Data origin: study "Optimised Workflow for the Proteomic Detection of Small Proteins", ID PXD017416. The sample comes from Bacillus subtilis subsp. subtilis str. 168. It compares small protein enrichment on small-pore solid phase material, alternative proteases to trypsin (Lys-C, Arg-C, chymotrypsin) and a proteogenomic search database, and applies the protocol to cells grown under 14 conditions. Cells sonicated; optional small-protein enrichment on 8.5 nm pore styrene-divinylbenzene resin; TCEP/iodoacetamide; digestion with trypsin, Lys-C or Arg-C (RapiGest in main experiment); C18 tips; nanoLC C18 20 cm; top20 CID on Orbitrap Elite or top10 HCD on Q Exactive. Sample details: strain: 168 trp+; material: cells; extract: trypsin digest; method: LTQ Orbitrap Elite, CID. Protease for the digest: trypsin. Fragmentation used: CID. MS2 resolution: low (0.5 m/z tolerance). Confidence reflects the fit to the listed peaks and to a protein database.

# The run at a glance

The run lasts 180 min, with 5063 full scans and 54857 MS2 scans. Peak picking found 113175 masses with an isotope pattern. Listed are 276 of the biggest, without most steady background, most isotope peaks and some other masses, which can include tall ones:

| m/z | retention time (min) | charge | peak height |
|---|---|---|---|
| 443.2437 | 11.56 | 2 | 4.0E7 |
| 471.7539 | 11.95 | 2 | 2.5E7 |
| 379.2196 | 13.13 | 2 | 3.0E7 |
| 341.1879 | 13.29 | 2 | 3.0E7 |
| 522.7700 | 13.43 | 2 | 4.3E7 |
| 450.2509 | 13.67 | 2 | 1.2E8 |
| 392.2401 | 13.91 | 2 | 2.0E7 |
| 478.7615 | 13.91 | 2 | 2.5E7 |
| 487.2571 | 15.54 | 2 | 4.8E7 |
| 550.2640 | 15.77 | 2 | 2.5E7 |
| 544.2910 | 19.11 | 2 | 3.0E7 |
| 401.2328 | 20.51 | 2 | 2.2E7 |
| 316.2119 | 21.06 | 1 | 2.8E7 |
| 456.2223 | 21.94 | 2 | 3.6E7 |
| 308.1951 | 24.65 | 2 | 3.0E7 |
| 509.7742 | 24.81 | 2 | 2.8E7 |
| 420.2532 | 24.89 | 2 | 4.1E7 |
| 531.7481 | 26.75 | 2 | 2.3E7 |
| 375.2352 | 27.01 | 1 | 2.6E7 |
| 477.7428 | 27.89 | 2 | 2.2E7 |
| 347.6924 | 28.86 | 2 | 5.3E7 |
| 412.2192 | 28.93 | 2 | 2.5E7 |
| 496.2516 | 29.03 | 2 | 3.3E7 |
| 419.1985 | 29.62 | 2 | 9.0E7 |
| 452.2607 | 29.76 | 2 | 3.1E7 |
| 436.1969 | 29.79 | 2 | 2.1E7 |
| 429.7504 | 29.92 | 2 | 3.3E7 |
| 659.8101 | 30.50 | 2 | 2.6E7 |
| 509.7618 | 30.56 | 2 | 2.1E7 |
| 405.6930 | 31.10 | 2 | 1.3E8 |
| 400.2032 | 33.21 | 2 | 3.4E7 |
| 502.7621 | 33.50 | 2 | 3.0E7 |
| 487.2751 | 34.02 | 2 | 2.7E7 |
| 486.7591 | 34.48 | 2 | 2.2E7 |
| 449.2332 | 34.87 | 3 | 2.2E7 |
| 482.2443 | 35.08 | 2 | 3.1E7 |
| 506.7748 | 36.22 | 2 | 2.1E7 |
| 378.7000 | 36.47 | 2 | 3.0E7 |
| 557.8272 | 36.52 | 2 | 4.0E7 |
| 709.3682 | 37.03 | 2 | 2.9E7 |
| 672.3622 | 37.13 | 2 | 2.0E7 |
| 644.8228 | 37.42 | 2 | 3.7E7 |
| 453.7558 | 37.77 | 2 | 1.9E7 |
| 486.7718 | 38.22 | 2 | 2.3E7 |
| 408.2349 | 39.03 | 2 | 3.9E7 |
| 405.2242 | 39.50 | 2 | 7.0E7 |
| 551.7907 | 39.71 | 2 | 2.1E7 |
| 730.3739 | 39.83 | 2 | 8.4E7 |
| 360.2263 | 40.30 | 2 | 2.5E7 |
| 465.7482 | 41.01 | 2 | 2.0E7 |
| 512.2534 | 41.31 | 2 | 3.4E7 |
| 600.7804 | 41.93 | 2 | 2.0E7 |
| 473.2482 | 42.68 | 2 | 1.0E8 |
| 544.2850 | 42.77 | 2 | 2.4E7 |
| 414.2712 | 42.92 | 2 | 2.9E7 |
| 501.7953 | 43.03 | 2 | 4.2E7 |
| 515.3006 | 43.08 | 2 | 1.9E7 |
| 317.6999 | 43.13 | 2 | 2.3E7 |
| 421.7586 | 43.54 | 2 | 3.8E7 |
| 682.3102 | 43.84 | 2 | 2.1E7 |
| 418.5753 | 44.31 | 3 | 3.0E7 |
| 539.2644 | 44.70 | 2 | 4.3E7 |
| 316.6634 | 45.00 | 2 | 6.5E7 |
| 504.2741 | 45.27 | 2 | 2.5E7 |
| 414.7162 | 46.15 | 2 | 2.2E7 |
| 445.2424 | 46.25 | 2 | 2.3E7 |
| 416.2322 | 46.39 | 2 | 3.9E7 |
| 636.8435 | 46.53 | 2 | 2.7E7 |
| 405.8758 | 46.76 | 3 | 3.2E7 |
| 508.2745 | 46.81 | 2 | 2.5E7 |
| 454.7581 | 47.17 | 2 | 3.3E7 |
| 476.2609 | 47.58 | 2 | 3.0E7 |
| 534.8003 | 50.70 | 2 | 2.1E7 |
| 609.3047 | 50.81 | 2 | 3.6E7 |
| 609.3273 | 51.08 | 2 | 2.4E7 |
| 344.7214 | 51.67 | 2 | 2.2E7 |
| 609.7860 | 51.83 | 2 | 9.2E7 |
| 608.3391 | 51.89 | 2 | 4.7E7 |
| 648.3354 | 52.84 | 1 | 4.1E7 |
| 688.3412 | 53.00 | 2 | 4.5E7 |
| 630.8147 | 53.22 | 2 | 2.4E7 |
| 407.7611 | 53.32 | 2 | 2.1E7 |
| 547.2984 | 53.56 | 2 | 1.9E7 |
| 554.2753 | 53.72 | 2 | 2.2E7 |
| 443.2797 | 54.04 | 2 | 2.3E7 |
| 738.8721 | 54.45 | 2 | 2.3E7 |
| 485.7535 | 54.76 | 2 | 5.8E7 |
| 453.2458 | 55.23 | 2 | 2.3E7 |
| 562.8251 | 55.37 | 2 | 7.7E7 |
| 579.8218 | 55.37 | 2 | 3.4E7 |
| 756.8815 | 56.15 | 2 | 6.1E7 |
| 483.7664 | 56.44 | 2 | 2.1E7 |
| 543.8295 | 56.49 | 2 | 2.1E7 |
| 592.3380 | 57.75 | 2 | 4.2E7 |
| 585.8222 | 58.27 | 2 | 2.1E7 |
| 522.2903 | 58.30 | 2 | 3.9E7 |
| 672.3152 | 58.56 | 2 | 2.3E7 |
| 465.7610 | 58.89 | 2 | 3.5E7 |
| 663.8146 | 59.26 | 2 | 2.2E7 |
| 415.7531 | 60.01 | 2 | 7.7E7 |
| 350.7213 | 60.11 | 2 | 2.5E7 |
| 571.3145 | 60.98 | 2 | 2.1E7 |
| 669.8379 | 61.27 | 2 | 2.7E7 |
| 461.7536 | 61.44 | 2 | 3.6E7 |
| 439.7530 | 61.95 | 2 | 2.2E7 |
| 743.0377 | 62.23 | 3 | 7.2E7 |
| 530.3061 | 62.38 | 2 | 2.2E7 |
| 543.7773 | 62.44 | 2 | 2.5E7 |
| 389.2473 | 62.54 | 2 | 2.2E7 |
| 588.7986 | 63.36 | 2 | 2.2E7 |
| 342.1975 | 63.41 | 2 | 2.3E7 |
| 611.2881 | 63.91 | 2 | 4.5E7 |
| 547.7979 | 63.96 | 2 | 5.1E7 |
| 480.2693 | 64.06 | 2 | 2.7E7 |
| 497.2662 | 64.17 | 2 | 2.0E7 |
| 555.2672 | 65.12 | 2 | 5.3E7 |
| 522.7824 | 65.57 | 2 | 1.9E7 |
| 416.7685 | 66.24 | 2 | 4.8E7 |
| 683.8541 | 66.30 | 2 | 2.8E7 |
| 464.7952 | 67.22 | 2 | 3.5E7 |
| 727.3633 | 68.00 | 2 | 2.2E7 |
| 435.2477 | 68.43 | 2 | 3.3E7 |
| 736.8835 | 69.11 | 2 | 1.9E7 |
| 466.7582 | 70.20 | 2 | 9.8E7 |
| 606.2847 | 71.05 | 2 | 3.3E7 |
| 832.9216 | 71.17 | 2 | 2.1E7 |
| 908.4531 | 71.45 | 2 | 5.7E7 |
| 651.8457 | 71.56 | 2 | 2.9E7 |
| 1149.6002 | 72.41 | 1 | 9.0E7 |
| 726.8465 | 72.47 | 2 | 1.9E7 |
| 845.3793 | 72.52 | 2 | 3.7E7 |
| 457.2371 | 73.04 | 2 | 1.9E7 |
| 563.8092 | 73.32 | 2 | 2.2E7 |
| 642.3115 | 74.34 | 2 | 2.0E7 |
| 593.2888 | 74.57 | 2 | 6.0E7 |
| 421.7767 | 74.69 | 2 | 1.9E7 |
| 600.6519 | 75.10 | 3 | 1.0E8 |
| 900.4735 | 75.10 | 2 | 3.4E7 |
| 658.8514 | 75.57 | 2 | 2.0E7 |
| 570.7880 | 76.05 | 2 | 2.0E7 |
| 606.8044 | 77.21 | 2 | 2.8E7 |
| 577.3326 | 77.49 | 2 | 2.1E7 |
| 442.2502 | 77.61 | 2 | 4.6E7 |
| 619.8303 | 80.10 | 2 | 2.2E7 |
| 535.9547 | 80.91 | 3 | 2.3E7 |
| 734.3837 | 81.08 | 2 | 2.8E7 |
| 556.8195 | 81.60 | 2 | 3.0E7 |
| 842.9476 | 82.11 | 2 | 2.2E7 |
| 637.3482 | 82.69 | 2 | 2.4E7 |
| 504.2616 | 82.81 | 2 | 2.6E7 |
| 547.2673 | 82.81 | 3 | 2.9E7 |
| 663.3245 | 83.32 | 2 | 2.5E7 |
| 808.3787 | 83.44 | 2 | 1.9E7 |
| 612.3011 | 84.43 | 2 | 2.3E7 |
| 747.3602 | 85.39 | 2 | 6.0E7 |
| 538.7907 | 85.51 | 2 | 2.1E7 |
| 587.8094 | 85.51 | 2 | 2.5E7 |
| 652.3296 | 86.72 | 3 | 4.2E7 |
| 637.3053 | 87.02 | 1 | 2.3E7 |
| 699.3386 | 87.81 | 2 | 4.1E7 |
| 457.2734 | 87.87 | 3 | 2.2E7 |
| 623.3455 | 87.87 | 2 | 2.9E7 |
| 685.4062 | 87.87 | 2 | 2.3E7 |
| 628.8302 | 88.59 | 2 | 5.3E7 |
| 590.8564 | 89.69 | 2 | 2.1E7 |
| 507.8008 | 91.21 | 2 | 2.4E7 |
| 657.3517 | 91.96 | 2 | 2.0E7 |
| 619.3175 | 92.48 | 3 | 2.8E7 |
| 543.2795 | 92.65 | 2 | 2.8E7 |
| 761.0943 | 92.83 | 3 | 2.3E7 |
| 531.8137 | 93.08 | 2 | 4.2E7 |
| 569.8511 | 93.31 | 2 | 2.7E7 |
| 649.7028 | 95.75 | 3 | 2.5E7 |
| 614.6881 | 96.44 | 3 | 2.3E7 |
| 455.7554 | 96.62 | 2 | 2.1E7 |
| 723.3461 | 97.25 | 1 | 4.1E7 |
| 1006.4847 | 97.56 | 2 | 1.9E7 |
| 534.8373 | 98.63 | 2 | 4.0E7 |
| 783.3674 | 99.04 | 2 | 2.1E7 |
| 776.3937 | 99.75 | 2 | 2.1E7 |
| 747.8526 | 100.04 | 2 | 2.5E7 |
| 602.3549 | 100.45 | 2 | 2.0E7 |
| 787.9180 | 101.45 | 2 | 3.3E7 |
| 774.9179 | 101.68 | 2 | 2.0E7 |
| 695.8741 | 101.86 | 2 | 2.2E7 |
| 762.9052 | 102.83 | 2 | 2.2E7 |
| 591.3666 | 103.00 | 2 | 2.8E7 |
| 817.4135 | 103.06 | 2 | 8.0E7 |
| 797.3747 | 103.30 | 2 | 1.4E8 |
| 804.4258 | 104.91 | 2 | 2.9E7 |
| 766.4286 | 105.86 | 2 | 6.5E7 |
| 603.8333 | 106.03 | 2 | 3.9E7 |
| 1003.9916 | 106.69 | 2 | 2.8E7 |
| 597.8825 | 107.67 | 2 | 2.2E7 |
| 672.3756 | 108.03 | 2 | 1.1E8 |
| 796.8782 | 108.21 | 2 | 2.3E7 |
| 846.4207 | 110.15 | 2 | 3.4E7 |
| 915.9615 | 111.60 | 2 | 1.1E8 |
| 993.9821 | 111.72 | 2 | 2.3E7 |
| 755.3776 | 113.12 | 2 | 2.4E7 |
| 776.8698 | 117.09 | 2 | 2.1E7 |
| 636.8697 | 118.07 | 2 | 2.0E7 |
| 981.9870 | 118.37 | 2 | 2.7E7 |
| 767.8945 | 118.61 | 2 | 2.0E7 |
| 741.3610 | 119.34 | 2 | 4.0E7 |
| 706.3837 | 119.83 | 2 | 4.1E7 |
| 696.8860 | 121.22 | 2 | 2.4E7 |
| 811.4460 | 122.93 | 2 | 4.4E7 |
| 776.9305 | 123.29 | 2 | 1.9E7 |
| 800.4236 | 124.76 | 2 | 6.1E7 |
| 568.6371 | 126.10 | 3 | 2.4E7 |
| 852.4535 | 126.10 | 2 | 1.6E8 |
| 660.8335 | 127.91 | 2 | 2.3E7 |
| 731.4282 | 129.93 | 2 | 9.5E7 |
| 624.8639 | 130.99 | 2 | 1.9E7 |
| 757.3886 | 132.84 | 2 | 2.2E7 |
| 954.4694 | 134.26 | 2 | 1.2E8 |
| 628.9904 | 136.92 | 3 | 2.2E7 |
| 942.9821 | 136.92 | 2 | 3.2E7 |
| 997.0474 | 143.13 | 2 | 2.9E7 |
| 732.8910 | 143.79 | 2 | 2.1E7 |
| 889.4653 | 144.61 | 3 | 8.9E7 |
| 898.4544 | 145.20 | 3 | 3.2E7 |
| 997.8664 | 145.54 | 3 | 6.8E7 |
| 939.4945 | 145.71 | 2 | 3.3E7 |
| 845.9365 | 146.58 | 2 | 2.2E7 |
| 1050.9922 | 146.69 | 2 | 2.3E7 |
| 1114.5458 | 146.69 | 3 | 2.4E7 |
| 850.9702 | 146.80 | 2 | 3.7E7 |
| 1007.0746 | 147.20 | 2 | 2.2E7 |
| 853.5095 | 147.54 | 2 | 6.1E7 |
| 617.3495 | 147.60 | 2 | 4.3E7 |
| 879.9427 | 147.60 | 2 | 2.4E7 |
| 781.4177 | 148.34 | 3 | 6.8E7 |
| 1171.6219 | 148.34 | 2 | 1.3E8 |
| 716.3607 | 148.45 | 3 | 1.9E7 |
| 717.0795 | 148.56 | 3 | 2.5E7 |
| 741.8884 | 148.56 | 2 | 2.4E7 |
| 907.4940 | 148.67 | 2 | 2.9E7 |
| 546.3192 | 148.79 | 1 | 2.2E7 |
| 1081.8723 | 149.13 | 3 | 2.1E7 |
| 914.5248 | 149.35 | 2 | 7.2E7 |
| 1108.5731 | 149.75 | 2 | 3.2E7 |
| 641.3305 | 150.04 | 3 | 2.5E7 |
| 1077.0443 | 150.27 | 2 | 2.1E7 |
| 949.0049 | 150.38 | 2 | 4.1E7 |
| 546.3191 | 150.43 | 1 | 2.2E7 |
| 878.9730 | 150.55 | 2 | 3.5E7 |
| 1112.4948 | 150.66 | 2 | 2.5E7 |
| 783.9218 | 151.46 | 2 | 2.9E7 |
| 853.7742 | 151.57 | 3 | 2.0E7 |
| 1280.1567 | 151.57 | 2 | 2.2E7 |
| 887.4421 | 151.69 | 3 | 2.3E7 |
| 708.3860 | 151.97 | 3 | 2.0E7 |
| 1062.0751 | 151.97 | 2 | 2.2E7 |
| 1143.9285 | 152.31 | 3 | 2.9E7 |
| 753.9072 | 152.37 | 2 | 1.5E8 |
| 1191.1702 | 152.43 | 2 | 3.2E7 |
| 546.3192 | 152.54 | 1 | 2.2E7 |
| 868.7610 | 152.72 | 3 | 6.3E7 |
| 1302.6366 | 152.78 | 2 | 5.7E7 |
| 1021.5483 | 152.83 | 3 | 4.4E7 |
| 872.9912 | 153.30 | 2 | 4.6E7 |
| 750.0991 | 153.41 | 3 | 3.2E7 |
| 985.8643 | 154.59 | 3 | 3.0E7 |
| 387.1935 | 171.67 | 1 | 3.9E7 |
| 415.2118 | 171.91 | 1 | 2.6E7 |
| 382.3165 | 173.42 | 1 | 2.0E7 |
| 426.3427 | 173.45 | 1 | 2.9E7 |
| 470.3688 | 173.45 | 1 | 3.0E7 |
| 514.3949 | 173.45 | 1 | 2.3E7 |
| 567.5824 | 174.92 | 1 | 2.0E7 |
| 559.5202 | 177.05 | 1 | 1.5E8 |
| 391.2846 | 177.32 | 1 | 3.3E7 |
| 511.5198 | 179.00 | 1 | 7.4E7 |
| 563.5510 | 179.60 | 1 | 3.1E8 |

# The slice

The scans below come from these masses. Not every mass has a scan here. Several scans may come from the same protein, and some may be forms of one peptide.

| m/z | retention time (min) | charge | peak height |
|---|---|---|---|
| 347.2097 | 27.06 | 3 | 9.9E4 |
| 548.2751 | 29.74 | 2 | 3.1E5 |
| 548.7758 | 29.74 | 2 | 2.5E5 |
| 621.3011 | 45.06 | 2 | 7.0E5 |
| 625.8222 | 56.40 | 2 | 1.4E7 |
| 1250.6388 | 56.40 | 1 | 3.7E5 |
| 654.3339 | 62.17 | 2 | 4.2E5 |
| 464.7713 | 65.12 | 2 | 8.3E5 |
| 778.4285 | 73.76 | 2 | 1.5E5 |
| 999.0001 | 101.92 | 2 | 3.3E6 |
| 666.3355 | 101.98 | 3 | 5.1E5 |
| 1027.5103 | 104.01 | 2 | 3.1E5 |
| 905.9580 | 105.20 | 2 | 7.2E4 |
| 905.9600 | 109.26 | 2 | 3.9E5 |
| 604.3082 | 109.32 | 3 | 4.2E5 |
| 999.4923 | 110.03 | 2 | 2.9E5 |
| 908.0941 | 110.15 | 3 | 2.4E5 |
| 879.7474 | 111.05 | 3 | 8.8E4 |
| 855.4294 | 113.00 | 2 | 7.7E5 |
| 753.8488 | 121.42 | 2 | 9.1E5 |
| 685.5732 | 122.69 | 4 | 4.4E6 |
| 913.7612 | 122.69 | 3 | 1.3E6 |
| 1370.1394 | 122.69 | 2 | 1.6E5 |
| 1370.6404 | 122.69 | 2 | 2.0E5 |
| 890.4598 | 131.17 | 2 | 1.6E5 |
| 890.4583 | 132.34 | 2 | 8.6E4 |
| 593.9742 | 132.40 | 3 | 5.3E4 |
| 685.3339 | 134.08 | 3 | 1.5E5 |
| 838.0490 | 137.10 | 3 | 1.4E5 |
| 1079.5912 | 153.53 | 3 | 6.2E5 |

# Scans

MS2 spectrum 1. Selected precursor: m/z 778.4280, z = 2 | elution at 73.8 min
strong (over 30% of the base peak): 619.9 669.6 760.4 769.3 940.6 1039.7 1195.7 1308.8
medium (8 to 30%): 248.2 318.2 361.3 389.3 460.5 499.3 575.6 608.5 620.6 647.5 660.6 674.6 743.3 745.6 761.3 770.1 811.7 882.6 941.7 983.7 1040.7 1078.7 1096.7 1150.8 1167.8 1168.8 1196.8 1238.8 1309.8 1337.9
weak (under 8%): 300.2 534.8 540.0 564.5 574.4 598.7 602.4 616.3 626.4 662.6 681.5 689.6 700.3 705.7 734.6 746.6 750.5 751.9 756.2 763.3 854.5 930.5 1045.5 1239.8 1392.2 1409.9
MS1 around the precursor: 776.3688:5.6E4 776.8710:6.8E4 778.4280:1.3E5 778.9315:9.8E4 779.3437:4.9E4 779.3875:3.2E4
Ions assigned: 248.2 [y2 +TK]; 460.5 [y4 +VI]; 674.6 [y6 +TI]; 811.7 [y7 +H]; 940.6 [y8 +E]; 1039.7 [y9 +V]; 1167.8 [y10 +Q]; 1238.8 [y11 +A]; 619.9 [y11 2+]; 1337.9 [y12 +V]; 669.6 [y12 2+]; 318.2 [b3 +SMV]; 389.3 [b4 +A]; 616.3 [b6 +QV]; 745.6 [b7 +E]; 882.6 [b8 +H]; 983.7 [b9 +T]; 1096.7 [b10 +I]; 1195.7 [b11 +V]; 1308.8 [b12 +I]; 1409.9 [b13 +T]; 1150.8 [y10-NH3]; 575.6 [y10-H2O 2+]; 660.6 [y12-H2O 2+]; 300.2 [b3-H2O]; 499.3 [b5-H2O]; 1078.7 [b10-H2O]; 854.5 [a8]; 361.3 [y3 or a4]; 769.3 [precursor-H2O 2+]; 941.7 [y8 isotope]; 1040.7 [y9 isotope]; 1168.8 [y10 isotope]; 1196.8 [b11 isotope]; 1239.8 [y11 isotope]; 1309.8 [b12 isotope]
Peptide matches:
1. SMVAQVEHTIVITK	near certain
Source protein: Methionine aminopeptidase 2 (mapB, O34484)

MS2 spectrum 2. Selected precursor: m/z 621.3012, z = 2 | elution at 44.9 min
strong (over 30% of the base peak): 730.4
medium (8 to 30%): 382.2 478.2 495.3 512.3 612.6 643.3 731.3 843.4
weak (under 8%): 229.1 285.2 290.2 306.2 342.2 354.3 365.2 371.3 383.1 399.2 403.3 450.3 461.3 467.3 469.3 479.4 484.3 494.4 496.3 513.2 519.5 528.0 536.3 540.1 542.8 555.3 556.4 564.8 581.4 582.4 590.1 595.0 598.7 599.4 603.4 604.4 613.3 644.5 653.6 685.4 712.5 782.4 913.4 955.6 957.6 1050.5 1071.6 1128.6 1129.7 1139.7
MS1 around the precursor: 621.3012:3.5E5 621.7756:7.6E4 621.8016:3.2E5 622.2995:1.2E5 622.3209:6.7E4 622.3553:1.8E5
Ions assigned: 306.2 [y2 +MR]; 469.3 [y3 +Y]; 556.4 [y4 +S]; 643.3 [y5 +S]; 730.4 [y6 +S]; 843.4 [y7 +I]; 957.6 [y8 +N]; 536.3 [y9 2+ +N]; 1128.6 [y10 +G]; 564.8 [y10 2+]; 399.2 [b4]; 512.3 [b5 +I]; 382.2 [b4-NH3]; 494.4 [b5-H2O]; 495.3 [b5-NH3]; 581.4 [b6-H2O]; 582.4 [b6-NH3]; 484.3 [a5]; 612.6 [precursor-H2O 2+]; 383.1 [b4-NH3 isotope]; 496.3 [b5-NH3 isotope]; 513.2 [b5 isotope]; 644.5 [y5 isotope]; 731.3 [y6 isotope]; 1129.7 [y10 isotope]
Peptide matches:
1. IGNNISSSYMR	near certain
Source protein: Glucose-6-phosphate isomerase (pgi, P80860)

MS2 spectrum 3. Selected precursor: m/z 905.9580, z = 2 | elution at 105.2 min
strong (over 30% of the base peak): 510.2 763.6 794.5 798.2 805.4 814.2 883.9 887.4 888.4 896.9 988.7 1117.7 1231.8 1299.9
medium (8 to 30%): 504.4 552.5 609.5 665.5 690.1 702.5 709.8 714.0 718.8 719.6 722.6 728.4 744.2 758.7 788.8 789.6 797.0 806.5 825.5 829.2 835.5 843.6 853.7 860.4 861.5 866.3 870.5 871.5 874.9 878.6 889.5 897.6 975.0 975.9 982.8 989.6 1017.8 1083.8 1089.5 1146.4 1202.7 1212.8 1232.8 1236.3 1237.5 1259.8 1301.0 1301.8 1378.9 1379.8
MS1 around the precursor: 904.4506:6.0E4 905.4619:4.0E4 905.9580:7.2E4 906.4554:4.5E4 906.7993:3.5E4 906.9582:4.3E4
Ions assigned: 552.5 [y4]; 665.5 [y5 +L]; 794.5 [y6 +E]; 988.7 [y7 +H[+57.0215]]; 1117.7 [y8 +E]; 1231.8 [y9 +N]; 1378.9 [y10 +F]; 690.1 [y10 2+]; 763.6 [y11 2+ +F]; 814.2 [y12 2+ +T]; 1259.8 [b10]; 896.9 [precursor-H2O 2+]; 989.6 [y7 isotope]; 1232.8 [y9 isotope]; 1379.8 [y10 isotope]
Peptide matches:
1. ALTFFNEH[+57.0215]ELTYLR	very likely
Source protein: Glucose-6-phosphate isomerase (pgi, P80860)

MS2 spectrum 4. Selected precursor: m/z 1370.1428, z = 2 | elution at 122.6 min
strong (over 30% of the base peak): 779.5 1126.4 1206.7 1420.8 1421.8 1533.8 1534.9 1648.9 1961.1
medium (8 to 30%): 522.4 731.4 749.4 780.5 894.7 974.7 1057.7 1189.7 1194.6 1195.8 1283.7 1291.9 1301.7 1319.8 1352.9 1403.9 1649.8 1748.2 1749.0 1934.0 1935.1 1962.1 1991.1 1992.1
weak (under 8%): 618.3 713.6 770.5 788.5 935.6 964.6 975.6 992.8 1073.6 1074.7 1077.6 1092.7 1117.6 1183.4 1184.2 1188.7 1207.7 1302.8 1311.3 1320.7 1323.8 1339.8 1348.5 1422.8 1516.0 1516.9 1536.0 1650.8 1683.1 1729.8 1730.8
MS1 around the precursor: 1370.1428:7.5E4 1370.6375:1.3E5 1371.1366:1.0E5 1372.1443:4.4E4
Ions assigned: 522.4 [y4]; 779.5 [y6 +KE]; 894.7 [y7 +D]; 1057.7 [y8 +Y]; 1194.6 [y9 +H]; 1323.8 [y10 +E]; 1420.8 [y11 +P]; 1533.8 [y12 +L]; 1648.9 [y13 +D]; 1748.2 [y14 +V]; 1934.0 [y15 +W]; 1991.1 [y16 +G]; 1126.4 [y18 2+ +FL]; 749.4 [b8]; 992.8 [b10 +GW]; 1206.7 [b12 +VD]; 1319.8 [b13 +L]; 1683.1 [b16 +PEH]; 1961.1 [b18 +YD]; 1403.9 [y11-NH3]; 1516.0 [y12-H2O]; 1516.9 [y12-NH3]; 618.3 [b7-H2O]; 731.4 [b8-H2O]; 788.5 [b9-H2O]; 974.7 [b10-H2O]; 1073.6 [b11-H2O]; 1188.7 [b12-H2O]; 1301.7 [b13-H2O]; 964.6 [a10]; 780.5 [y6 isotope]; 975.6 [b10-H2O isotope]; 1195.8 [y9 isotope]; 1207.7 [b12 isotope]; 1302.8 [b13-H2O isotope]; 1320.7 [b13 isotope]; 1421.8 [y11 isotope]; 1534.9 [y12 isotope]; 1649.8 [y13 isotope]; 1749.0 [y14 isotope]; 1935.1 [y15 isotope]; 1962.1 [b18 isotope]; 1992.1 [y16 isotope]
Peptide matches:
1. TGAGSDFLGWVDLPEHYDKEEFAR	near certain
Source protein: Glucose-6-phosphate isomerase (pgi, P80860)

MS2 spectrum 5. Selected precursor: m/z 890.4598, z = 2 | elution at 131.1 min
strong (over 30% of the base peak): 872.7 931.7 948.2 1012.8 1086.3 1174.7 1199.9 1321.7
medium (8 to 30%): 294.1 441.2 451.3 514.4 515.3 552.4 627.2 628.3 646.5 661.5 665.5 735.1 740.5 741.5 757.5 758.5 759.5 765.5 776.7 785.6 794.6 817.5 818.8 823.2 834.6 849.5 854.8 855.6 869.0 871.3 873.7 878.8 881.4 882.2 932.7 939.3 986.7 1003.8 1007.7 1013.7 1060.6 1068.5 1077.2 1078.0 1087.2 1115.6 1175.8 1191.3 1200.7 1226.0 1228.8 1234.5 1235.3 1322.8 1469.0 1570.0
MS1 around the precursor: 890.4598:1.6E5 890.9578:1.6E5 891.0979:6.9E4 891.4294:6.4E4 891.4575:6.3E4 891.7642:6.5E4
Compared with scan 3, this peptide measures about 31.00 Da lighter. Shared peaks include that scan's y4, y5 and y6. Moved by the same mass: that scan's b10 to 1228.8.
Ions assigned: 451.3 [y3 +YLR]; 552.4 [y4 +T]; 665.5 [y5 +L]; 794.6 [y6 +E]; 931.7 [y7 +H]; 1060.6 [y8 +E]; 1174.7 [y9 +N]; 1321.7 [y10 +F]; 661.5 [y10 2+]; 1469.0 [y11 +F]; 735.1 [y11 2+]; 1570.0 [y12 +T]; 785.6 [y12 2+]; 849.5 [b7]; 986.7 [b8 +H]; 1115.6 [b9 +E]; 1228.8 [b10 +L]; 881.4 [precursor-H2O 2+]; 932.7 [y7 isotope]; 1175.8 [y9 isotope]; 1322.8 [y10 isotope]
Peptide matches:
1. [+26.0157]-ALTFFNEHELTYLR	likely
Source protein: Glucose-6-phosphate isomerase (pgi, P80860), if the peptide is right

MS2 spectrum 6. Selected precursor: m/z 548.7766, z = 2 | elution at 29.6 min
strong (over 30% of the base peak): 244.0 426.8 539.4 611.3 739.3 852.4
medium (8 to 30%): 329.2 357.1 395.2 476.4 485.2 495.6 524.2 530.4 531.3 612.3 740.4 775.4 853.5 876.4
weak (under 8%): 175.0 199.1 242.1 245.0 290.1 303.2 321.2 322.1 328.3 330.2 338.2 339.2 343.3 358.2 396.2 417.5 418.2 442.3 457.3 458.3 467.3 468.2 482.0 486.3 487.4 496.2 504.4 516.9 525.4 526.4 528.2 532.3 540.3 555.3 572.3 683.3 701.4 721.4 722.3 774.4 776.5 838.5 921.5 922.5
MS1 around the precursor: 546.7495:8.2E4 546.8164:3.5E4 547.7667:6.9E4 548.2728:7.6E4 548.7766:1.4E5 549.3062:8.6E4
Ions assigned: 175.0 [y1 +R]; 338.2 [y2 +Y]; 395.2 [y3 +G]; 524.2 [y4 +E]; 611.3 [y5 +S]; 739.3 [y6 +Q]; 852.4 [y7 +I]; 426.8 [y7 2+]; 476.4 [y8 2+ +V]; 244.0 [b3 +SGV]; 357.1 [b4 +I]; 485.2 [b5 +Q]; 572.3 [b6 +S]; 701.4 [b7 +E]; 921.5 [b9 +GY]; 321.2 [y2-NH3]; 721.4 [y6-H2O]; 722.3 [y6-NH3]; 555.3 [b6-NH3]; 683.3 [b7-H2O]; 329.2 [a4]; 457.3 [a5]; 539.4 [precursor-H2O 2+]; 358.2 [b4 isotope]; 396.2 [y3 isotope]; 486.3 [b5 isotope]; 525.4 [y4 isotope]; 612.3 [y5 isotope]; 853.5 [y7 isotope]; 922.5 [b9 isotope]
Peptide matches:
1. SGVIQSEGYR at M+1	near certain
Source protein: Hut operon positive regulatory protein (hutP, P10943)

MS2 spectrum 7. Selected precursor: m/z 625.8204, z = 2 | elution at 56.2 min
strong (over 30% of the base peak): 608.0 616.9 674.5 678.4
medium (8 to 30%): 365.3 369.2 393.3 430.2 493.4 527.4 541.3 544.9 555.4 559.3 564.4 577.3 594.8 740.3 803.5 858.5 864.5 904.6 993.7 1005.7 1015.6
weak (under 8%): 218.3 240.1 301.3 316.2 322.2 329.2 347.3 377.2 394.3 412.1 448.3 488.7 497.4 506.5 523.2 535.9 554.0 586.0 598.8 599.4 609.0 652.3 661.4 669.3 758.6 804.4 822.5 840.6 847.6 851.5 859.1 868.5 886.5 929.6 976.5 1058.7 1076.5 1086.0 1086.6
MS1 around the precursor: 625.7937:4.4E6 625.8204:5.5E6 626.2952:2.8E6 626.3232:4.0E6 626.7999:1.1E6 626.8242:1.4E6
Ions assigned: 322.2 [y2 +FR]; 393.3 [y3 +A]; 506.5 [y4 +I]; 674.5 [y6 +PA]; 803.5 [y7 +E]; 904.6 [y8 +T]; 1005.7 [y9 +T]; 554.0 [y10 2+ +T]; 347.3 [b4]; 448.3 [b5 +T]; 577.3 [b6 +E]; 858.5 [b9 +PAI]; 929.6 [b10 +A]; 1076.5 [b11 +F]; 886.5 [y8-H2O]; 544.9 [y10-H2O 2+]; 329.2 [b4-H2O]; 430.2 [b5-H2O]; 559.3 [b6-H2O]; 840.6 [b9-H2O]; 1058.7 [b11-H2O]; 218.3 [a3]; 616.9 [precursor-H2O 2+]; 394.3 [y3 isotope]; 804.4 [y7 isotope]
Peptide matches:
1. SGTTTEPAIAFR	near certain
Source protein: Glucose-6-phosphate isomerase (pgi, P80860)

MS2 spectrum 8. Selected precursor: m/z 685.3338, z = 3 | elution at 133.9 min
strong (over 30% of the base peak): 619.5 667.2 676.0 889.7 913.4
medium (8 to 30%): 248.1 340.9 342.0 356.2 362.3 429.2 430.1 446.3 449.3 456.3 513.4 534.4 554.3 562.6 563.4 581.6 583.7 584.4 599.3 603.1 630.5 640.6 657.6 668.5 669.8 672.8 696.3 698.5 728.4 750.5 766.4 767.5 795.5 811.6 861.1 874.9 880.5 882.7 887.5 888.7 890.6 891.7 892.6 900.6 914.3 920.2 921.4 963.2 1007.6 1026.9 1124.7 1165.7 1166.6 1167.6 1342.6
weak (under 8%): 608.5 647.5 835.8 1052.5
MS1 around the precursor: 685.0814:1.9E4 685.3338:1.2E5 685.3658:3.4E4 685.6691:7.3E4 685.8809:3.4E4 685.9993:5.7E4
Ions assigned: no ion series assigned
Peptide matches: unassigned

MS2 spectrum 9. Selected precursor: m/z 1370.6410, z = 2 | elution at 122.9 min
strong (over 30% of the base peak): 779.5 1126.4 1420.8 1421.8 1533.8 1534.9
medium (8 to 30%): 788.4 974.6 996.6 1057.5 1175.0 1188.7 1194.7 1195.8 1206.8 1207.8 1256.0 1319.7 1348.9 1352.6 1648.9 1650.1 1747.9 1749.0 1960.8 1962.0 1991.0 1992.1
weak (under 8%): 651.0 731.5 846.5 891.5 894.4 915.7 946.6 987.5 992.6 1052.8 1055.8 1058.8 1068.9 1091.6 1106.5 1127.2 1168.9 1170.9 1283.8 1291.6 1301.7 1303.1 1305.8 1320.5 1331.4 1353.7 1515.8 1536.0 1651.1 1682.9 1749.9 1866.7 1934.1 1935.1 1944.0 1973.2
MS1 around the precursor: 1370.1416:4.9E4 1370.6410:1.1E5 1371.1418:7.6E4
Ions assigned: 779.5 [y6]; 894.4 [y7 +D]; 1057.5 [y8 +Y]; 1194.7 [y9 +H]; 1420.8 [y11 +PE]; 1533.8 [y12 +L]; 1648.9 [y13 +D]; 1747.9 [y14 +V]; 1934.1 [y15 +W]; 1991.0 [y16 +G]; 1052.8 [y17 2+ +L]; 1126.4 [y18 2+ +F]; 1256.0 [y21 2+ +GSD]; 992.6 [b10]; 1091.6 [b11 +V]; 1206.8 [b12 +D]; 1319.7 [b13 +L]; 1682.9 [b16 +PEH]; 1960.8 [b18 +YD]; 1305.8 [y10-H2O]; 1515.8 [y12-H2O]; 1973.2 [y16-H2O]; 731.5 [b8-H2O]; 788.4 [b9-H2O]; 974.6 [b10-H2O]; 1188.7 [b12-H2O]; 1301.7 [b13-H2O]; 1207.8 [b12 isotope]; 1421.8 [y11 isotope]; 1534.9 [y12 isotope]; 1650.1 [y13 isotope]; 1749.0 [y14 isotope]; 1935.1 [y15 isotope]; 1962.0 [b18 isotope]; 1992.1 [y16 isotope]
Peptide matches:
1. TGAGSDFLGWVDLPEHYDKEEFAR at M+1	near certain
Source protein: Glucose-6-phosphate isomerase (pgi, P80860)

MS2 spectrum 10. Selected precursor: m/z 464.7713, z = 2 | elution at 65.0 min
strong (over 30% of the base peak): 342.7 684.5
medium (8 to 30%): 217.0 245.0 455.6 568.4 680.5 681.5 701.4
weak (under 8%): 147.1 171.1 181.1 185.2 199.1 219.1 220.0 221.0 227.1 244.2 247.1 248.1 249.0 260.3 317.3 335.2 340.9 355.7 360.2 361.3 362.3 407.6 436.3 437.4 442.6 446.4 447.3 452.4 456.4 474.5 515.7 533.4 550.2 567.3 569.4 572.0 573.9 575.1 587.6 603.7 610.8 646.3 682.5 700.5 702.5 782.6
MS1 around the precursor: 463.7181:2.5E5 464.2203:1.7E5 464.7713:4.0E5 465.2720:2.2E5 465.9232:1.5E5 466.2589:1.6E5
Ions assigned: 361.3 [y3 +LTK]; 474.5 [y4 +I]; 684.5 [y6 +PI]; 342.7 [y6 2+]; 245.0 [b2 +DE]; 568.4 [b5 +PII]; 681.5 [b6 +L]; 217.0 [a2]; 362.3 [y3 isotope]; 682.5 [b6 isotope]
Peptide matches:
1. DEPIILTK	near certain
Source protein: Methionine aminopeptidase 2 (mapB, O34484)

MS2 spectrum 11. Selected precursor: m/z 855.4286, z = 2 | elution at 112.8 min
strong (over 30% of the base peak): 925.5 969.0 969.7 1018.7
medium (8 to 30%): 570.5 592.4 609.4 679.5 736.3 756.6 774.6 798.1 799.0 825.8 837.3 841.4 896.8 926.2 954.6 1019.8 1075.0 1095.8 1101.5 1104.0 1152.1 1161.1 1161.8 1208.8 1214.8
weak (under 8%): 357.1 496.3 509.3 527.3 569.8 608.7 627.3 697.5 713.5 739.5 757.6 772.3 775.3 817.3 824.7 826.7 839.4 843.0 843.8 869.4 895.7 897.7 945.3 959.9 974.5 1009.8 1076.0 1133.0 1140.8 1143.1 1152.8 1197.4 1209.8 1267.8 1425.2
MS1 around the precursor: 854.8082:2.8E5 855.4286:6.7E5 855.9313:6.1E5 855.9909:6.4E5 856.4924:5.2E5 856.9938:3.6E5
Ions assigned: 841.4 [y8]; 954.6 [y9 +I]; 1101.5 [y10 +F]; 1214.8 [y11 +I]; 496.3 [b5]; 609.4 [b6 +I]; 756.6 [b7 +F]; 869.4 [b8 +I]; 1267.8 [b12]; 592.4 [b6-NH3]; 739.5 [b7-NH3]
Peptide matches:
1. GNPQVIFIGNNISSSY	very likely
Source protein: Glucose-6-phosphate isomerase (pgi, P80860)

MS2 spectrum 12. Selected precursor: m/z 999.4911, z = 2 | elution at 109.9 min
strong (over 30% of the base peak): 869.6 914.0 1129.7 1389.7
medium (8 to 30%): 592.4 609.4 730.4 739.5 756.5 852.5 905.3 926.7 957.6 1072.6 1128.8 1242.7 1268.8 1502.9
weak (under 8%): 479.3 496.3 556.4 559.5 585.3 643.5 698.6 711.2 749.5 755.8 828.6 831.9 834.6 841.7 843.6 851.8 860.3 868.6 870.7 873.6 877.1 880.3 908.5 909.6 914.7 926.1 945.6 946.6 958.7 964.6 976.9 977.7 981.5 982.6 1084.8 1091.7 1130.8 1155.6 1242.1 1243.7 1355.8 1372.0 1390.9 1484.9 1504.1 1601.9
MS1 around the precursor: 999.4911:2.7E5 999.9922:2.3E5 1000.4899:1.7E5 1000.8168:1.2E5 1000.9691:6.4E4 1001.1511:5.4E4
Compared with scan 11, the neutral mass is about 288.12 Da heavier. The peaks in common include that scan's b5, b6, b7 and b8. Shifted by that mass: that scan's y8 to 1129.7 (y10 here), y9 to 1242.7 (y11 here), y10 to 1389.7 (y12 here), y11 to 1502.9 (y13 here).
Ions assigned: 556.4 [y4]; 643.5 [y5 +S]; 730.4 [y6 +S]; 843.6 [y7 +I]; 957.6 [y8 +N]; 1072.6 [y9 +N[+0.9840]]; 1129.7 [y10 +G]; 1242.7 [y11 +I]; 1389.7 [y12 +F]; 1502.9 [y13 +I]; 1601.9 [y14 +V]; 914.0 [y16 2+ +PQ]; 496.3 [b5]; 609.4 [b6 +I]; 756.5 [b7 +F]; 869.6 [b8 +I]; 926.7 [b9 +G]; 1155.6 [b11 +N[+0.9840]N]; 1268.8 [b12 +I]; 1355.8 [b13 +S]; 1484.9 [y13-H2O]; 905.3 [y16-H2O 2+]; 479.3 [b5-NH3]; 592.4 [b6-NH3]; 739.5 [b7-NH3]; 852.5 [b8-NH3]; 909.6 [b9-NH3]; 841.7 [a8]; 870.7 [b8 isotope]; 958.7 [y8 isotope]; 1130.8 [y10 isotope]; 1243.7 [y11 isotope]; 1504.1 [y13 isotope]
Peptide matches:
1. GNPQVIFIGN[+0.9840]NISSSYMR	likely
2. GNPQVIFIGNN[+0.9840]ISSSYMR	long shot
Too few site-determining ions to place the modification firmly.
Source protein: Glucose-6-phosphate isomerase (pgi, P80860)

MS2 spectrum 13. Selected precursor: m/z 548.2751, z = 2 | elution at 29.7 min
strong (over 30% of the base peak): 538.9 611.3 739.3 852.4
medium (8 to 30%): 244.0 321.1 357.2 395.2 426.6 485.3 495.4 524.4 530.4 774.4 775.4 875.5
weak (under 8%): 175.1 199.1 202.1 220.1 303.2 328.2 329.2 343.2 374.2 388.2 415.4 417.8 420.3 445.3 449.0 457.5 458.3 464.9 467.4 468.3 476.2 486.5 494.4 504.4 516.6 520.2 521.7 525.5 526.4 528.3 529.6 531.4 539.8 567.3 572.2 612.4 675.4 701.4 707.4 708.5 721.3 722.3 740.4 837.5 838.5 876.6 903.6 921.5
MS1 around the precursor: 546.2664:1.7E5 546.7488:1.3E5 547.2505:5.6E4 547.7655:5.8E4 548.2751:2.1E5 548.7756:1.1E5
Ions assigned: 175.1 [y1 +R]; 395.2 [y3 +GY]; 524.4 [y4 +E]; 611.3 [y5 +S]; 739.3 [y6 +Q]; 852.4 [y7 +I]; 426.6 [y7 2+]; 244.0 [b3 +SGV]; 357.2 [b4 +I]; 485.3 [b5 +Q]; 572.2 [b6 +S]; 701.4 [b7 +E]; 921.5 [b9 +GY]; 321.1 [y2-NH3]; 721.3 [y6-H2O]; 329.2 [a4]; 538.9 [precursor-H2O 2+]; 525.5 [y4 isotope]; 612.4 [y5 isotope]
Peptide matches:
1. SGVIQSEGYR	near certain
Source protein: Hut operon positive regulatory protein (hutP, P10943)

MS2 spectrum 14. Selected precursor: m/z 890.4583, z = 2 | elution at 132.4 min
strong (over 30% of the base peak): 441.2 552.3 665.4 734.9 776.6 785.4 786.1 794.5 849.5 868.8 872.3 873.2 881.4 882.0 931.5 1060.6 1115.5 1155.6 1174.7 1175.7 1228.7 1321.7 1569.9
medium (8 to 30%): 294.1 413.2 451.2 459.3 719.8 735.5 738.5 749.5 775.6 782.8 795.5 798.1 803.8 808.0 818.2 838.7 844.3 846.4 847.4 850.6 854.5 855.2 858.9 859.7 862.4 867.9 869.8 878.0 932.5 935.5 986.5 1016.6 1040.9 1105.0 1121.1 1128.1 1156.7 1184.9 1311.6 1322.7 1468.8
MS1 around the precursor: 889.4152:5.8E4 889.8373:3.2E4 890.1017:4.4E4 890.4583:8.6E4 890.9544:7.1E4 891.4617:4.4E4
Against scan 3, this peptide measures about 31.00 Da lighter. Shared peaks include scan 3's y4, y5 and y6. Shifted by that mass: scan 3's b10 to 1228.7.
Ions assigned: 451.2 [y3 +YLR]; 552.3 [y4 +T]; 665.4 [y5 +L]; 794.5 [y6 +E]; 931.5 [y7 +H]; 1060.6 [y8 +E]; 1174.7 [y9 +N]; 1321.7 [y10 +F]; 1468.8 [y11 +F]; 734.9 [y11 2+]; 1569.9 [y12 +T]; 785.4 [y12 2+]; 459.3 [b4]; 849.5 [b7 +FNE]; 986.5 [b8 +H]; 1115.5 [b9 +E]; 1228.7 [b10 +L]; 294.1 [b3-H2O]; 441.2 [b4-H2O]; 1311.6 [b11-H2O]; 881.4 [precursor-H2O 2+]; 795.5 [y6 isotope]; 850.6 [b7 isotope]; 932.5 [y7 isotope]; 1175.7 [y9 isotope]; 1322.7 [y10 isotope]
Peptide matches:
1. [+26.0157]-ALTFFNEHELTYLR	very likely
Source protein: Glucose-6-phosphate isomerase (pgi, P80860)

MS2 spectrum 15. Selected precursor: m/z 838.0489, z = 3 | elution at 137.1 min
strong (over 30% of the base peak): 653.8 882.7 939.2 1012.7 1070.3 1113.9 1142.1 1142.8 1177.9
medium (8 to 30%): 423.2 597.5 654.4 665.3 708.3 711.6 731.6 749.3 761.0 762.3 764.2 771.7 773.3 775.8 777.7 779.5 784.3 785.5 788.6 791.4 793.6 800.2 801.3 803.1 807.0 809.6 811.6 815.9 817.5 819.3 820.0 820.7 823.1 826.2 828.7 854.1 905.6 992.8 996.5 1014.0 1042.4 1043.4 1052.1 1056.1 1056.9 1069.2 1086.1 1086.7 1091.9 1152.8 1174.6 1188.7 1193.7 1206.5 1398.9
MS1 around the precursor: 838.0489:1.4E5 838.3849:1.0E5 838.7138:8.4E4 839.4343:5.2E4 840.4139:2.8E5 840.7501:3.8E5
Against scan 4, the neutral mass is about 227.15 Da lighter. Recurring here: that scan's b8 and b12. Shifted by that mass, divided by the ion's charge: scan 4's y11 to 1193.7 (y9 here), y18 2+ to 1012.7 (y16 2+ here).
Ions assigned: 1193.7 [y9]; 597.5 [y9 2+]; 653.8 [y10 2+ +L]; 711.6 [y11 2+ +D]; 761.0 [y12 2+ +V]; 854.1 [y13 2+ +W]; 882.7 [y14 2+ +G]; 939.2 [y15 2+ +L]; 1012.7 [y16 2+ +F]; 1070.3 [y17 2+ +D]; 1113.9 [y18 2+ +S]; 1142.1 [y19 2+ +G]; 1177.9 [y20 2+ +A]; 785.5 [y20 3+]; 749.3 [b8]; 1206.5 [b12]; 773.3 [b15 2+ +LPE]
Peptide matches:
1. TGAGSDFLGWVDLPEHYDKEEF	near certain
Source protein: Glucose-6-phosphate isomerase (pgi, P80860)

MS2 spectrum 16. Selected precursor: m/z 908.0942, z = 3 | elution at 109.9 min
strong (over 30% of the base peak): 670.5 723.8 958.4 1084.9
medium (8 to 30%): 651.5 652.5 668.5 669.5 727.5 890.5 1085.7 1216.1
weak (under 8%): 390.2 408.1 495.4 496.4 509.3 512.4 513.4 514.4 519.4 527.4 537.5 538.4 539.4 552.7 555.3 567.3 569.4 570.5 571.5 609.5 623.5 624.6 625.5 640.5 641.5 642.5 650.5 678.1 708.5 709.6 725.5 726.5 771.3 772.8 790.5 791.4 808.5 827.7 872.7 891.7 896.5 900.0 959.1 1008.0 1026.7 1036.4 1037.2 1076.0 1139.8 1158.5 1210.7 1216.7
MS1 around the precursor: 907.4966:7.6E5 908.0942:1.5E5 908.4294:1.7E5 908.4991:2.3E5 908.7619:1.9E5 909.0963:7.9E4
Ions assigned: 519.4 [y5]; 678.1 [y13 2+]; 727.5 [y14 2+ +V]; 827.7 [y16 2+ +IS]; 958.4 [y18 2+ +TC[+57.0215]]; 1036.4 [y20 2+ +GV]; 1084.9 [y21 2+ +P]; 723.8 [y21 3+]; 1158.5 [y22 2+ +F]; 1216.1 [y23 2+ +D]; 555.3 [b4]; 652.5 [b5 +P]; 709.6 [b6 +G]
Peptide matches:
1. EYDFPGVTC[+57.0215]ISVNDEVAHGIPSTSK	very likely
Source protein: Methionine aminopeptidase 2 (mapB, O34484)

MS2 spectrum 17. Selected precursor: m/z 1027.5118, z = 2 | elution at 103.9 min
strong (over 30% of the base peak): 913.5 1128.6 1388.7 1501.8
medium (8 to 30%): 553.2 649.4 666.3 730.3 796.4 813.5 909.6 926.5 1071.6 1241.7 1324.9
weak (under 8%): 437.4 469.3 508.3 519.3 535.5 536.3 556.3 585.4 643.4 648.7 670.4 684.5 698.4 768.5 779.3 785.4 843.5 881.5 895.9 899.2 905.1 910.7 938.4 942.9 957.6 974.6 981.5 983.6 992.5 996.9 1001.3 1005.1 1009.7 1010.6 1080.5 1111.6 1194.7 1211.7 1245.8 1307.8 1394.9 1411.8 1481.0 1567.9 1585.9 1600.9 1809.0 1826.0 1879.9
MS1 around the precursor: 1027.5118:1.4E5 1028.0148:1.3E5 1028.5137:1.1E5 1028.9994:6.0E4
Ions assigned: 469.3 [y3 +YMR]; 556.3 [y4 +S]; 643.4 [y5 +S]; 730.3 [y6 +S]; 843.5 [y7 +I]; 957.6 [y8 +N]; 1071.6 [y9 +N]; 1128.6 [y10 +G]; 1241.7 [y11 +I]; 1388.7 [y12 +F]; 1501.8 [y13 +I]; 1600.9 [y14 +V]; 1826.0 [y16 +PQ]; 913.5 [y16 2+]; 553.2 [b5]; 666.3 [b6 +I]; 813.5 [b7 +F]; 926.5 [b8 +I]; 983.6 [b9 +G]; 1211.7 [b11 +NN]; 1324.9 [b12 +I]; 1411.8 [b13 +S]; 1585.9 [b15 +SS]; 1879.9 [b17 +YM]; 1111.6 [y10-NH3]; 1809.0 [y16-NH3]; 535.5 [b5-H2O]; 649.4 [b6-NH3]; 796.4 [b7-NH3]; 909.6 [b8-NH3]; 1194.7 [b11-NH3]; 1307.8 [b12-NH3]; 1394.9 [b13-NH3]; 1481.0 [b14-H2O]; 1567.9 [b15-H2O]; 785.4 [a7]; 910.7 [b8-NH3 isotope]
Peptide matches:
1. [+57.0215]-GNPQVIFIGNNISSSYMR	toss-up
Source protein: Glucose-6-phosphate isomerase (pgi, P80860), if the peptide is right

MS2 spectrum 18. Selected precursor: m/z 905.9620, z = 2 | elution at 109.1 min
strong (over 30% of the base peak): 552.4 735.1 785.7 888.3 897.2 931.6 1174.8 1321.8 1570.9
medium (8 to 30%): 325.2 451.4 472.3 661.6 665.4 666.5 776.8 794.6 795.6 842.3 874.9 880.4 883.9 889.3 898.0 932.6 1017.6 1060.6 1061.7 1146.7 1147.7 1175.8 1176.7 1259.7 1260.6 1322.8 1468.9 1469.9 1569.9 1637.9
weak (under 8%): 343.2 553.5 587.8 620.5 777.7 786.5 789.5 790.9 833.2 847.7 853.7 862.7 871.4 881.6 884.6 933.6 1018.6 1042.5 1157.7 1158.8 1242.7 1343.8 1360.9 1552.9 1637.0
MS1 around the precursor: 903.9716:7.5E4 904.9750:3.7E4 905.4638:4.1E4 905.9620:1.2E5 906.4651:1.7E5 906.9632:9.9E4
Same precursor as scan 3, but 4 min later. A modification may sit on another residue here, which would move the fragments between the two sites. Recurring here: that scan's b10, y4, y5 and y6.
Ions assigned: 451.4 [y3 +YLR]; 552.4 [y4 +T]; 665.4 [y5 +L]; 794.6 [y6 +E]; 931.6 [y7 +H]; 1060.6 [y8 +E]; 1174.8 [y9 +N]; 587.8 [y9 2+]; 1321.8 [y10 +F]; 661.6 [y10 2+]; 1468.9 [y11 +F]; 735.1 [y11 2+]; 1569.9 [y12 +T]; 785.7 [y12 2+]; 842.3 [y13 2+ +L]; 343.2 [b3 +[+57.0215]-ALT]; 880.4 [b7]; 1017.6 [b8 +H]; 1146.7 [b9 +E]; 1259.7 [b10 +L]; 1360.9 [b11 +T]; 1637.0 [b13 +YL]; 1042.5 [y8-H2O]; 1157.7 [y9-NH3]; 1552.9 [y12-NH3]; 833.2 [y13-H2O 2+]; 325.2 [b3-H2O]; 472.3 [b4-H2O]; 620.5 [b5-NH3]; 862.7 [b7-H2O]; 1242.7 [b10-NH3]; 1343.8 [b11-NH3]; 897.2 [precursor-H2O 2+]; 553.5 [y4 isotope]; 666.5 [y5 isotope]; 795.6 [y6 isotope]; 881.6 [b7 isotope]; 932.6 [y7 isotope]; 1018.6 [b8 isotope]; 1061.7 [y8 isotope]; 1147.7 [b9 isotope]; 1158.8 [y9-NH3 isotope]; 1175.8 [y9 isotope]; 1260.6 [b10 isotope]; 1322.8 [y10 isotope]; 1469.9 [y11 isotope]
Peptide matches:
1. [+57.0215]-ALTFFNEHELTYLR	very likely
Source protein: Glucose-6-phosphate isomerase (pgi, P80860)

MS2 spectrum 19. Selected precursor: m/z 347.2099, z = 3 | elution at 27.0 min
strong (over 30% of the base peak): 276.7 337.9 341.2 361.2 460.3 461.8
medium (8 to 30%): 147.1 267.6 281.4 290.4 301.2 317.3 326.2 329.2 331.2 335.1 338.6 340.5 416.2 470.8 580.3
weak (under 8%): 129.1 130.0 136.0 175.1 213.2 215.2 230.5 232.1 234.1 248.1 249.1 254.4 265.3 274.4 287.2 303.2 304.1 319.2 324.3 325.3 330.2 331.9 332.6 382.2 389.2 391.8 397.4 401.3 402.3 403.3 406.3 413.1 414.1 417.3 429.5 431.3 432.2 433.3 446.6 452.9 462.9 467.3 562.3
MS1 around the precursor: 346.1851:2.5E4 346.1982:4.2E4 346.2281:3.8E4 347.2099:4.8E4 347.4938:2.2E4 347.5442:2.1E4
Relative to scan 1, this peptide measures about 516.23 Da lighter. The peaks in common include scan 1's y2 and y4. Moved by the same mass: scan 1's b9 to 467.3 (b4 here), b10 to 580.3 (b5 here).
Ions assigned: 147.1 [y1 +K]; 248.1 [y2 +T]; 361.2 [y3 +I]; 460.3 [y4 +V]; 337.9 [y6 2+ +TI]; 406.3 [y7 2+ +H]; 470.8 [y8 2+ +E]; 467.3 [b4]; 580.3 [b5 +I]; 461.8 [y8-H2O 2+]; 331.2 [b6-H2O 2+]; 341.2 [precursor-H2O 3+]
Peptide matches:
1. VEHTIVITK	near certain
Source protein: Methionine aminopeptidase 2 (mapB, O34484)

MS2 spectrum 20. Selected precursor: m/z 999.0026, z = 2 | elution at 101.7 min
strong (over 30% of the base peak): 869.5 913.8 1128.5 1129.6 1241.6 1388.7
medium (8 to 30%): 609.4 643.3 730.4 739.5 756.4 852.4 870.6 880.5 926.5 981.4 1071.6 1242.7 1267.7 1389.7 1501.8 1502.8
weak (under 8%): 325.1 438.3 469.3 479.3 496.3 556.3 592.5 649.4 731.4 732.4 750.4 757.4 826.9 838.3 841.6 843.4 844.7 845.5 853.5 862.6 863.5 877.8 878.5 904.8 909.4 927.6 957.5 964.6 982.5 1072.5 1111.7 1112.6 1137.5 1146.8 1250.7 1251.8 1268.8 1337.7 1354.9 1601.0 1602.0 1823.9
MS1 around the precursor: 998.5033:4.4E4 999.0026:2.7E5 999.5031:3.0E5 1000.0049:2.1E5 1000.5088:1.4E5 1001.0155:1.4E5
Against scan 11, this peptide measures about 287.15 Da heavier. Shared peaks include scan 11's b5, b6, b7, b8 and b12. Shifted by that mass: scan 11's y8 to 1128.5 (y10 here), y9 to 1241.6 (y11 here), y10 to 1388.7 (y12 here), y11 to 1501.8 (y13 here).
Ions assigned: 469.3 [y3 +YMR]; 556.3 [y4 +S]; 643.3 [y5 +S]; 730.4 [y6 +S]; 843.4 [y7 +I]; 957.5 [y8 +N]; 1071.6 [y9 +N]; 1128.5 [y10 +G]; 1241.6 [y11 +I]; 1388.7 [y12 +F]; 1501.8 [y13 +I]; 913.8 [y16 2+ +PQV]; 496.3 [b5]; 609.4 [b6 +I]; 756.4 [b7 +F]; 869.5 [b8 +I]; 926.5 [b9 +G]; 1267.7 [b12 +NNI]; 479.3 [b5-NH3]; 592.5 [b6-NH3]; 739.5 [b7-NH3]; 852.4 [b8-NH3]; 1250.7 [b12-NH3]; 1337.7 [b13-NH3]; 841.6 [a8]; 731.4 [y6 isotope]; 757.4 [b7 isotope]; 853.5 [b8-NH3 isotope]; 870.6 [b8 isotope]; 927.6 [b9 isotope]; 1072.5 [y9 isotope]; 1129.6 [y10 isotope]; 1242.7 [y11 isotope]; 1251.8 [b12-NH3 isotope]; 1268.8 [b12 isotope]; 1389.7 [y12 isotope]; 1502.8 [y13 isotope]
Peptide matches:
1. GNPQVIFIGNNISSSYMR	near certain
Source protein: Glucose-6-phosphate isomerase (pgi, P80860)

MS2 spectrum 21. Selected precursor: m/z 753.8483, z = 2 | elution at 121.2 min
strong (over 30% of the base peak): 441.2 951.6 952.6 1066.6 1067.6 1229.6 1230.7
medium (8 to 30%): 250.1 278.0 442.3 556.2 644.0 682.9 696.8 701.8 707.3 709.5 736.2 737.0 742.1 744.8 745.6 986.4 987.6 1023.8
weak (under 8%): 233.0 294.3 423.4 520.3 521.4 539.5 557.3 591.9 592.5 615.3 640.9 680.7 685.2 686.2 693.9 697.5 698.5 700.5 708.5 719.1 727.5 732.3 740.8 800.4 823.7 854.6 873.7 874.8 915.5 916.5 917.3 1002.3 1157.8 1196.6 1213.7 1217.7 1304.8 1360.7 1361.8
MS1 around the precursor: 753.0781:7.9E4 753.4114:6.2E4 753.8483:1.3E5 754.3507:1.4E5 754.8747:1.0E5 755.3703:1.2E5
Ions assigned: 294.3 [y2 +FK]; 707.3 [y6]; 854.6 [y7 +F]; 951.6 [y8 +P]; 1066.6 [y9 +D]; 1229.6 [y10 +Y]; 615.3 [y10 2+]; 696.8 [y11 2+ +Y]; 278.0 [b2 +NY]; 441.2 [b3 +Y]; 556.2 [b4 +D]; 800.4 [b6 +PF]; 1213.7 [b10]; 1360.7 [b11 +F]; 1196.6 [b10-NH3]; 250.1 [a2]; 744.8 [precursor-H2O 2+]; 442.3 [b3 isotope]; 557.3 [b4 isotope]; 708.5 [y6 isotope]; 952.6 [y8 isotope]; 1067.6 [y9 isotope]; 1230.7 [y10 isotope]; 1361.8 [b11 isotope]
Peptide matches:
1. NYYDPFDNALFK	near certain
Source protein: Methionine aminopeptidase 2 (mapB, O34484)

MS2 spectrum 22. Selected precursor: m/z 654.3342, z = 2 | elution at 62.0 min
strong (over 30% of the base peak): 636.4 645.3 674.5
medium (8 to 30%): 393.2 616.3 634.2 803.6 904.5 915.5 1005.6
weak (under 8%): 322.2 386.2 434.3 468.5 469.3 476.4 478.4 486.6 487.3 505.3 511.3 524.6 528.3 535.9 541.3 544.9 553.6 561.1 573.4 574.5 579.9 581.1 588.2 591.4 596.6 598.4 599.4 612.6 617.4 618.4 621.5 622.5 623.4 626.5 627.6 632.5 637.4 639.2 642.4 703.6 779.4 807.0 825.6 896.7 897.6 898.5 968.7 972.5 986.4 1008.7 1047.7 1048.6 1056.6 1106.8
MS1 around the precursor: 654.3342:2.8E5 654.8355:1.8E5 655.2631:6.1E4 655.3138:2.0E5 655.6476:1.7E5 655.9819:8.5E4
Relative to scan 7, the neutral mass is about 57.03 Da heavier. The peaks in common include that scan's y2, y3, y6, y7, y8 and y9. Shifted by that mass: scan 7's b5 to 505.3, b6 to 634.2, b9 to 915.5, b10 to 986.4.
Ions assigned: 322.2 [y2 +FR]; 393.2 [y3 +A]; 674.5 [y6 +PAI]; 803.6 [y7 +E]; 904.5 [y8 +T]; 1005.6 [y9 +T]; 1106.8 [y10 +T]; 505.3 [b5]; 634.2 [b6 +E]; 915.5 [b9 +PAI]; 986.4 [b10 +A]; 386.2 [b4-H2O]; 487.3 [b5-H2O]; 616.3 [b6-H2O]; 645.3 [precursor-H2O 2+]; 617.4 [b6-H2O isotope]
Peptide matches:
1. [+57.0215]-SGTTTEPAIAFR	likely
Source protein: Glucose-6-phosphate isomerase (pgi, P80860), if the peptide is right

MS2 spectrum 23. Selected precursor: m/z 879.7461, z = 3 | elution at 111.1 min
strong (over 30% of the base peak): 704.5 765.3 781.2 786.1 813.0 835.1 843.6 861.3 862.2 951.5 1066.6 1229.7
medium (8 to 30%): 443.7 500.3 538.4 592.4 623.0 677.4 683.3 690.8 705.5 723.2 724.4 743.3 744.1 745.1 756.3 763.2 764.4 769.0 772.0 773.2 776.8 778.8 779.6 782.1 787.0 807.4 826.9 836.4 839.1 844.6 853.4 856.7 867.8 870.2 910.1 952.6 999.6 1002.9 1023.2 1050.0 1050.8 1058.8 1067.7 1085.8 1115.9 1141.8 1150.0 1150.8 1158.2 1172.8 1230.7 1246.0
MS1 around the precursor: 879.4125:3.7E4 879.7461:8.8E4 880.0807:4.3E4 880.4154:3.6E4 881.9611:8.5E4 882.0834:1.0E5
Ions assigned: 592.4 [y5]; 951.5 [y8 +PFD]; 1066.6 [y9 +D]; 1229.7 [y10 +Y]; 1050.0 [y17 2+]; 1085.8 [y18 2+ +A]; 1150.0 [y19 2+ +E]; 813.0 [y20 3+ +H]; 538.4 [b5]; 999.6 [b9]; 500.3 [b9 2+]; 623.0 [b11 2+ +MN]; 704.5 [b12 2+ +Y]; 786.1 [b13 2+ +Y]; 843.6 [b14 2+ +D]; 1023.2 [b17 2+ +PFD]; 1115.9 [b19 2+ +NA]; 1246.0 [b21 2+ +LF]; 952.6 [y8 isotope]; 1067.7 [y9 isotope]; 1230.7 [y10 isotope]
Peptide matches:
1. SLHEAPNHIMNYYDPFDNALFK at M+1	very likely
Source protein: Methionine aminopeptidase 2 (mapB, O34484)

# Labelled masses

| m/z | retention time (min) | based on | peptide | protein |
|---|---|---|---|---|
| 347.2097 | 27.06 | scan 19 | VEHTIVITK | mapB |
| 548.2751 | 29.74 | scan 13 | SGVIQSEGYR | hutP |
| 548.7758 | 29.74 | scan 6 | SGVIQSEGYR at M+1 | hutP |
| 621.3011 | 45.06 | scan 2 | IGNNISSSYMR | pgi |
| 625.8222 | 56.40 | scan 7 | SGTTTEPAIAFR | pgi |
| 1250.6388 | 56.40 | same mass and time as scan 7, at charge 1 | SGTTTEPAIAFR | pgi |
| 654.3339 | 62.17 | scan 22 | [+57.0215]-SGTTTEPAIAFR (uncertain) | pgi, if the peptide is right |
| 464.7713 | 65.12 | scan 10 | DEPIILTK | mapB |
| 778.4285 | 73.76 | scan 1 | SMVAQVEHTIVITK | mapB |
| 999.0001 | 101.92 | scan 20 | GNPQVIFIGNNISSSYMR | pgi |
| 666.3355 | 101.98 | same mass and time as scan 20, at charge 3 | GNPQVIFIGNNISSSYMR | pgi |
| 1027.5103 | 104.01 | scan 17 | [+57.0215]-GNPQVIFIGNNISSSYMR (only a guess) | pgi, if the peptide is right |
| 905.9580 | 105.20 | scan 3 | ALTFFNEH[+57.0215]ELTYLR | pgi |
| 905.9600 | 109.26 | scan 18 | [+57.0215]-ALTFFNEHELTYLR | pgi |
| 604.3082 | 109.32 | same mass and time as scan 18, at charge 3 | [+57.0215]-ALTFFNEHELTYLR | pgi |
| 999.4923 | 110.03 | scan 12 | GNPQVIFIGN[+0.9840]NISSSYMR (site uncertain) | pgi |
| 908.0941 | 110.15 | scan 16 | EYDFPGVTC[+57.0215]ISVNDEVAHGIPSTSK | mapB |
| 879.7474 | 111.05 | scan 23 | SLHEAPNHIMNYYDPFDNALFK at M+1 | mapB |
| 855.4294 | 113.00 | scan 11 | GNPQVIFIGNNISSSY | pgi |
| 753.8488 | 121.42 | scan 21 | NYYDPFDNALFK | mapB |
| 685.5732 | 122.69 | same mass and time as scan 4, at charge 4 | TGAGSDFLGWVDLPEHYDKEEFAR | pgi |
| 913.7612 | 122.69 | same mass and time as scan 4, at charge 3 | TGAGSDFLGWVDLPEHYDKEEFAR | pgi |
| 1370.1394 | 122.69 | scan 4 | TGAGSDFLGWVDLPEHYDKEEFAR | pgi |
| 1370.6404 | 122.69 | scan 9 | TGAGSDFLGWVDLPEHYDKEEFAR at M+1 | pgi |
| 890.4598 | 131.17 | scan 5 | [+26.0157]-ALTFFNEHELTYLR (uncertain) | pgi, if the peptide is right |
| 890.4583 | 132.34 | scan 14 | [+26.0157]-ALTFFNEHELTYLR | pgi |
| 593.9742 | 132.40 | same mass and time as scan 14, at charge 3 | [+26.0157]-ALTFFNEHELTYLR | pgi |
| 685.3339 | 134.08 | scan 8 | not assigned | - |
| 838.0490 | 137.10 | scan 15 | TGAGSDFLGWVDLPEHYDKEEF | pgi |
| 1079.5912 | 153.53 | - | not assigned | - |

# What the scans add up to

- Scans 1, 10, 16, 19, 21 and 23: 6 peptides of Methionine aminopeptidase 2 (mapB, O34484). These scans cover residues 59-83, 173-194 and 227-248 of its 249 residues.
- Scans 2, 3, 4, 7, 9, 11, 12, 14, 15, 18 and 20: 7 peptides of Glucose-6-phosphate isomerase (pgi, P80860). These scans cover residues 11-24, 38-61, 109-126 and 145-156 of its 450 residues. Scans 5, 17 and 22 may belong here too.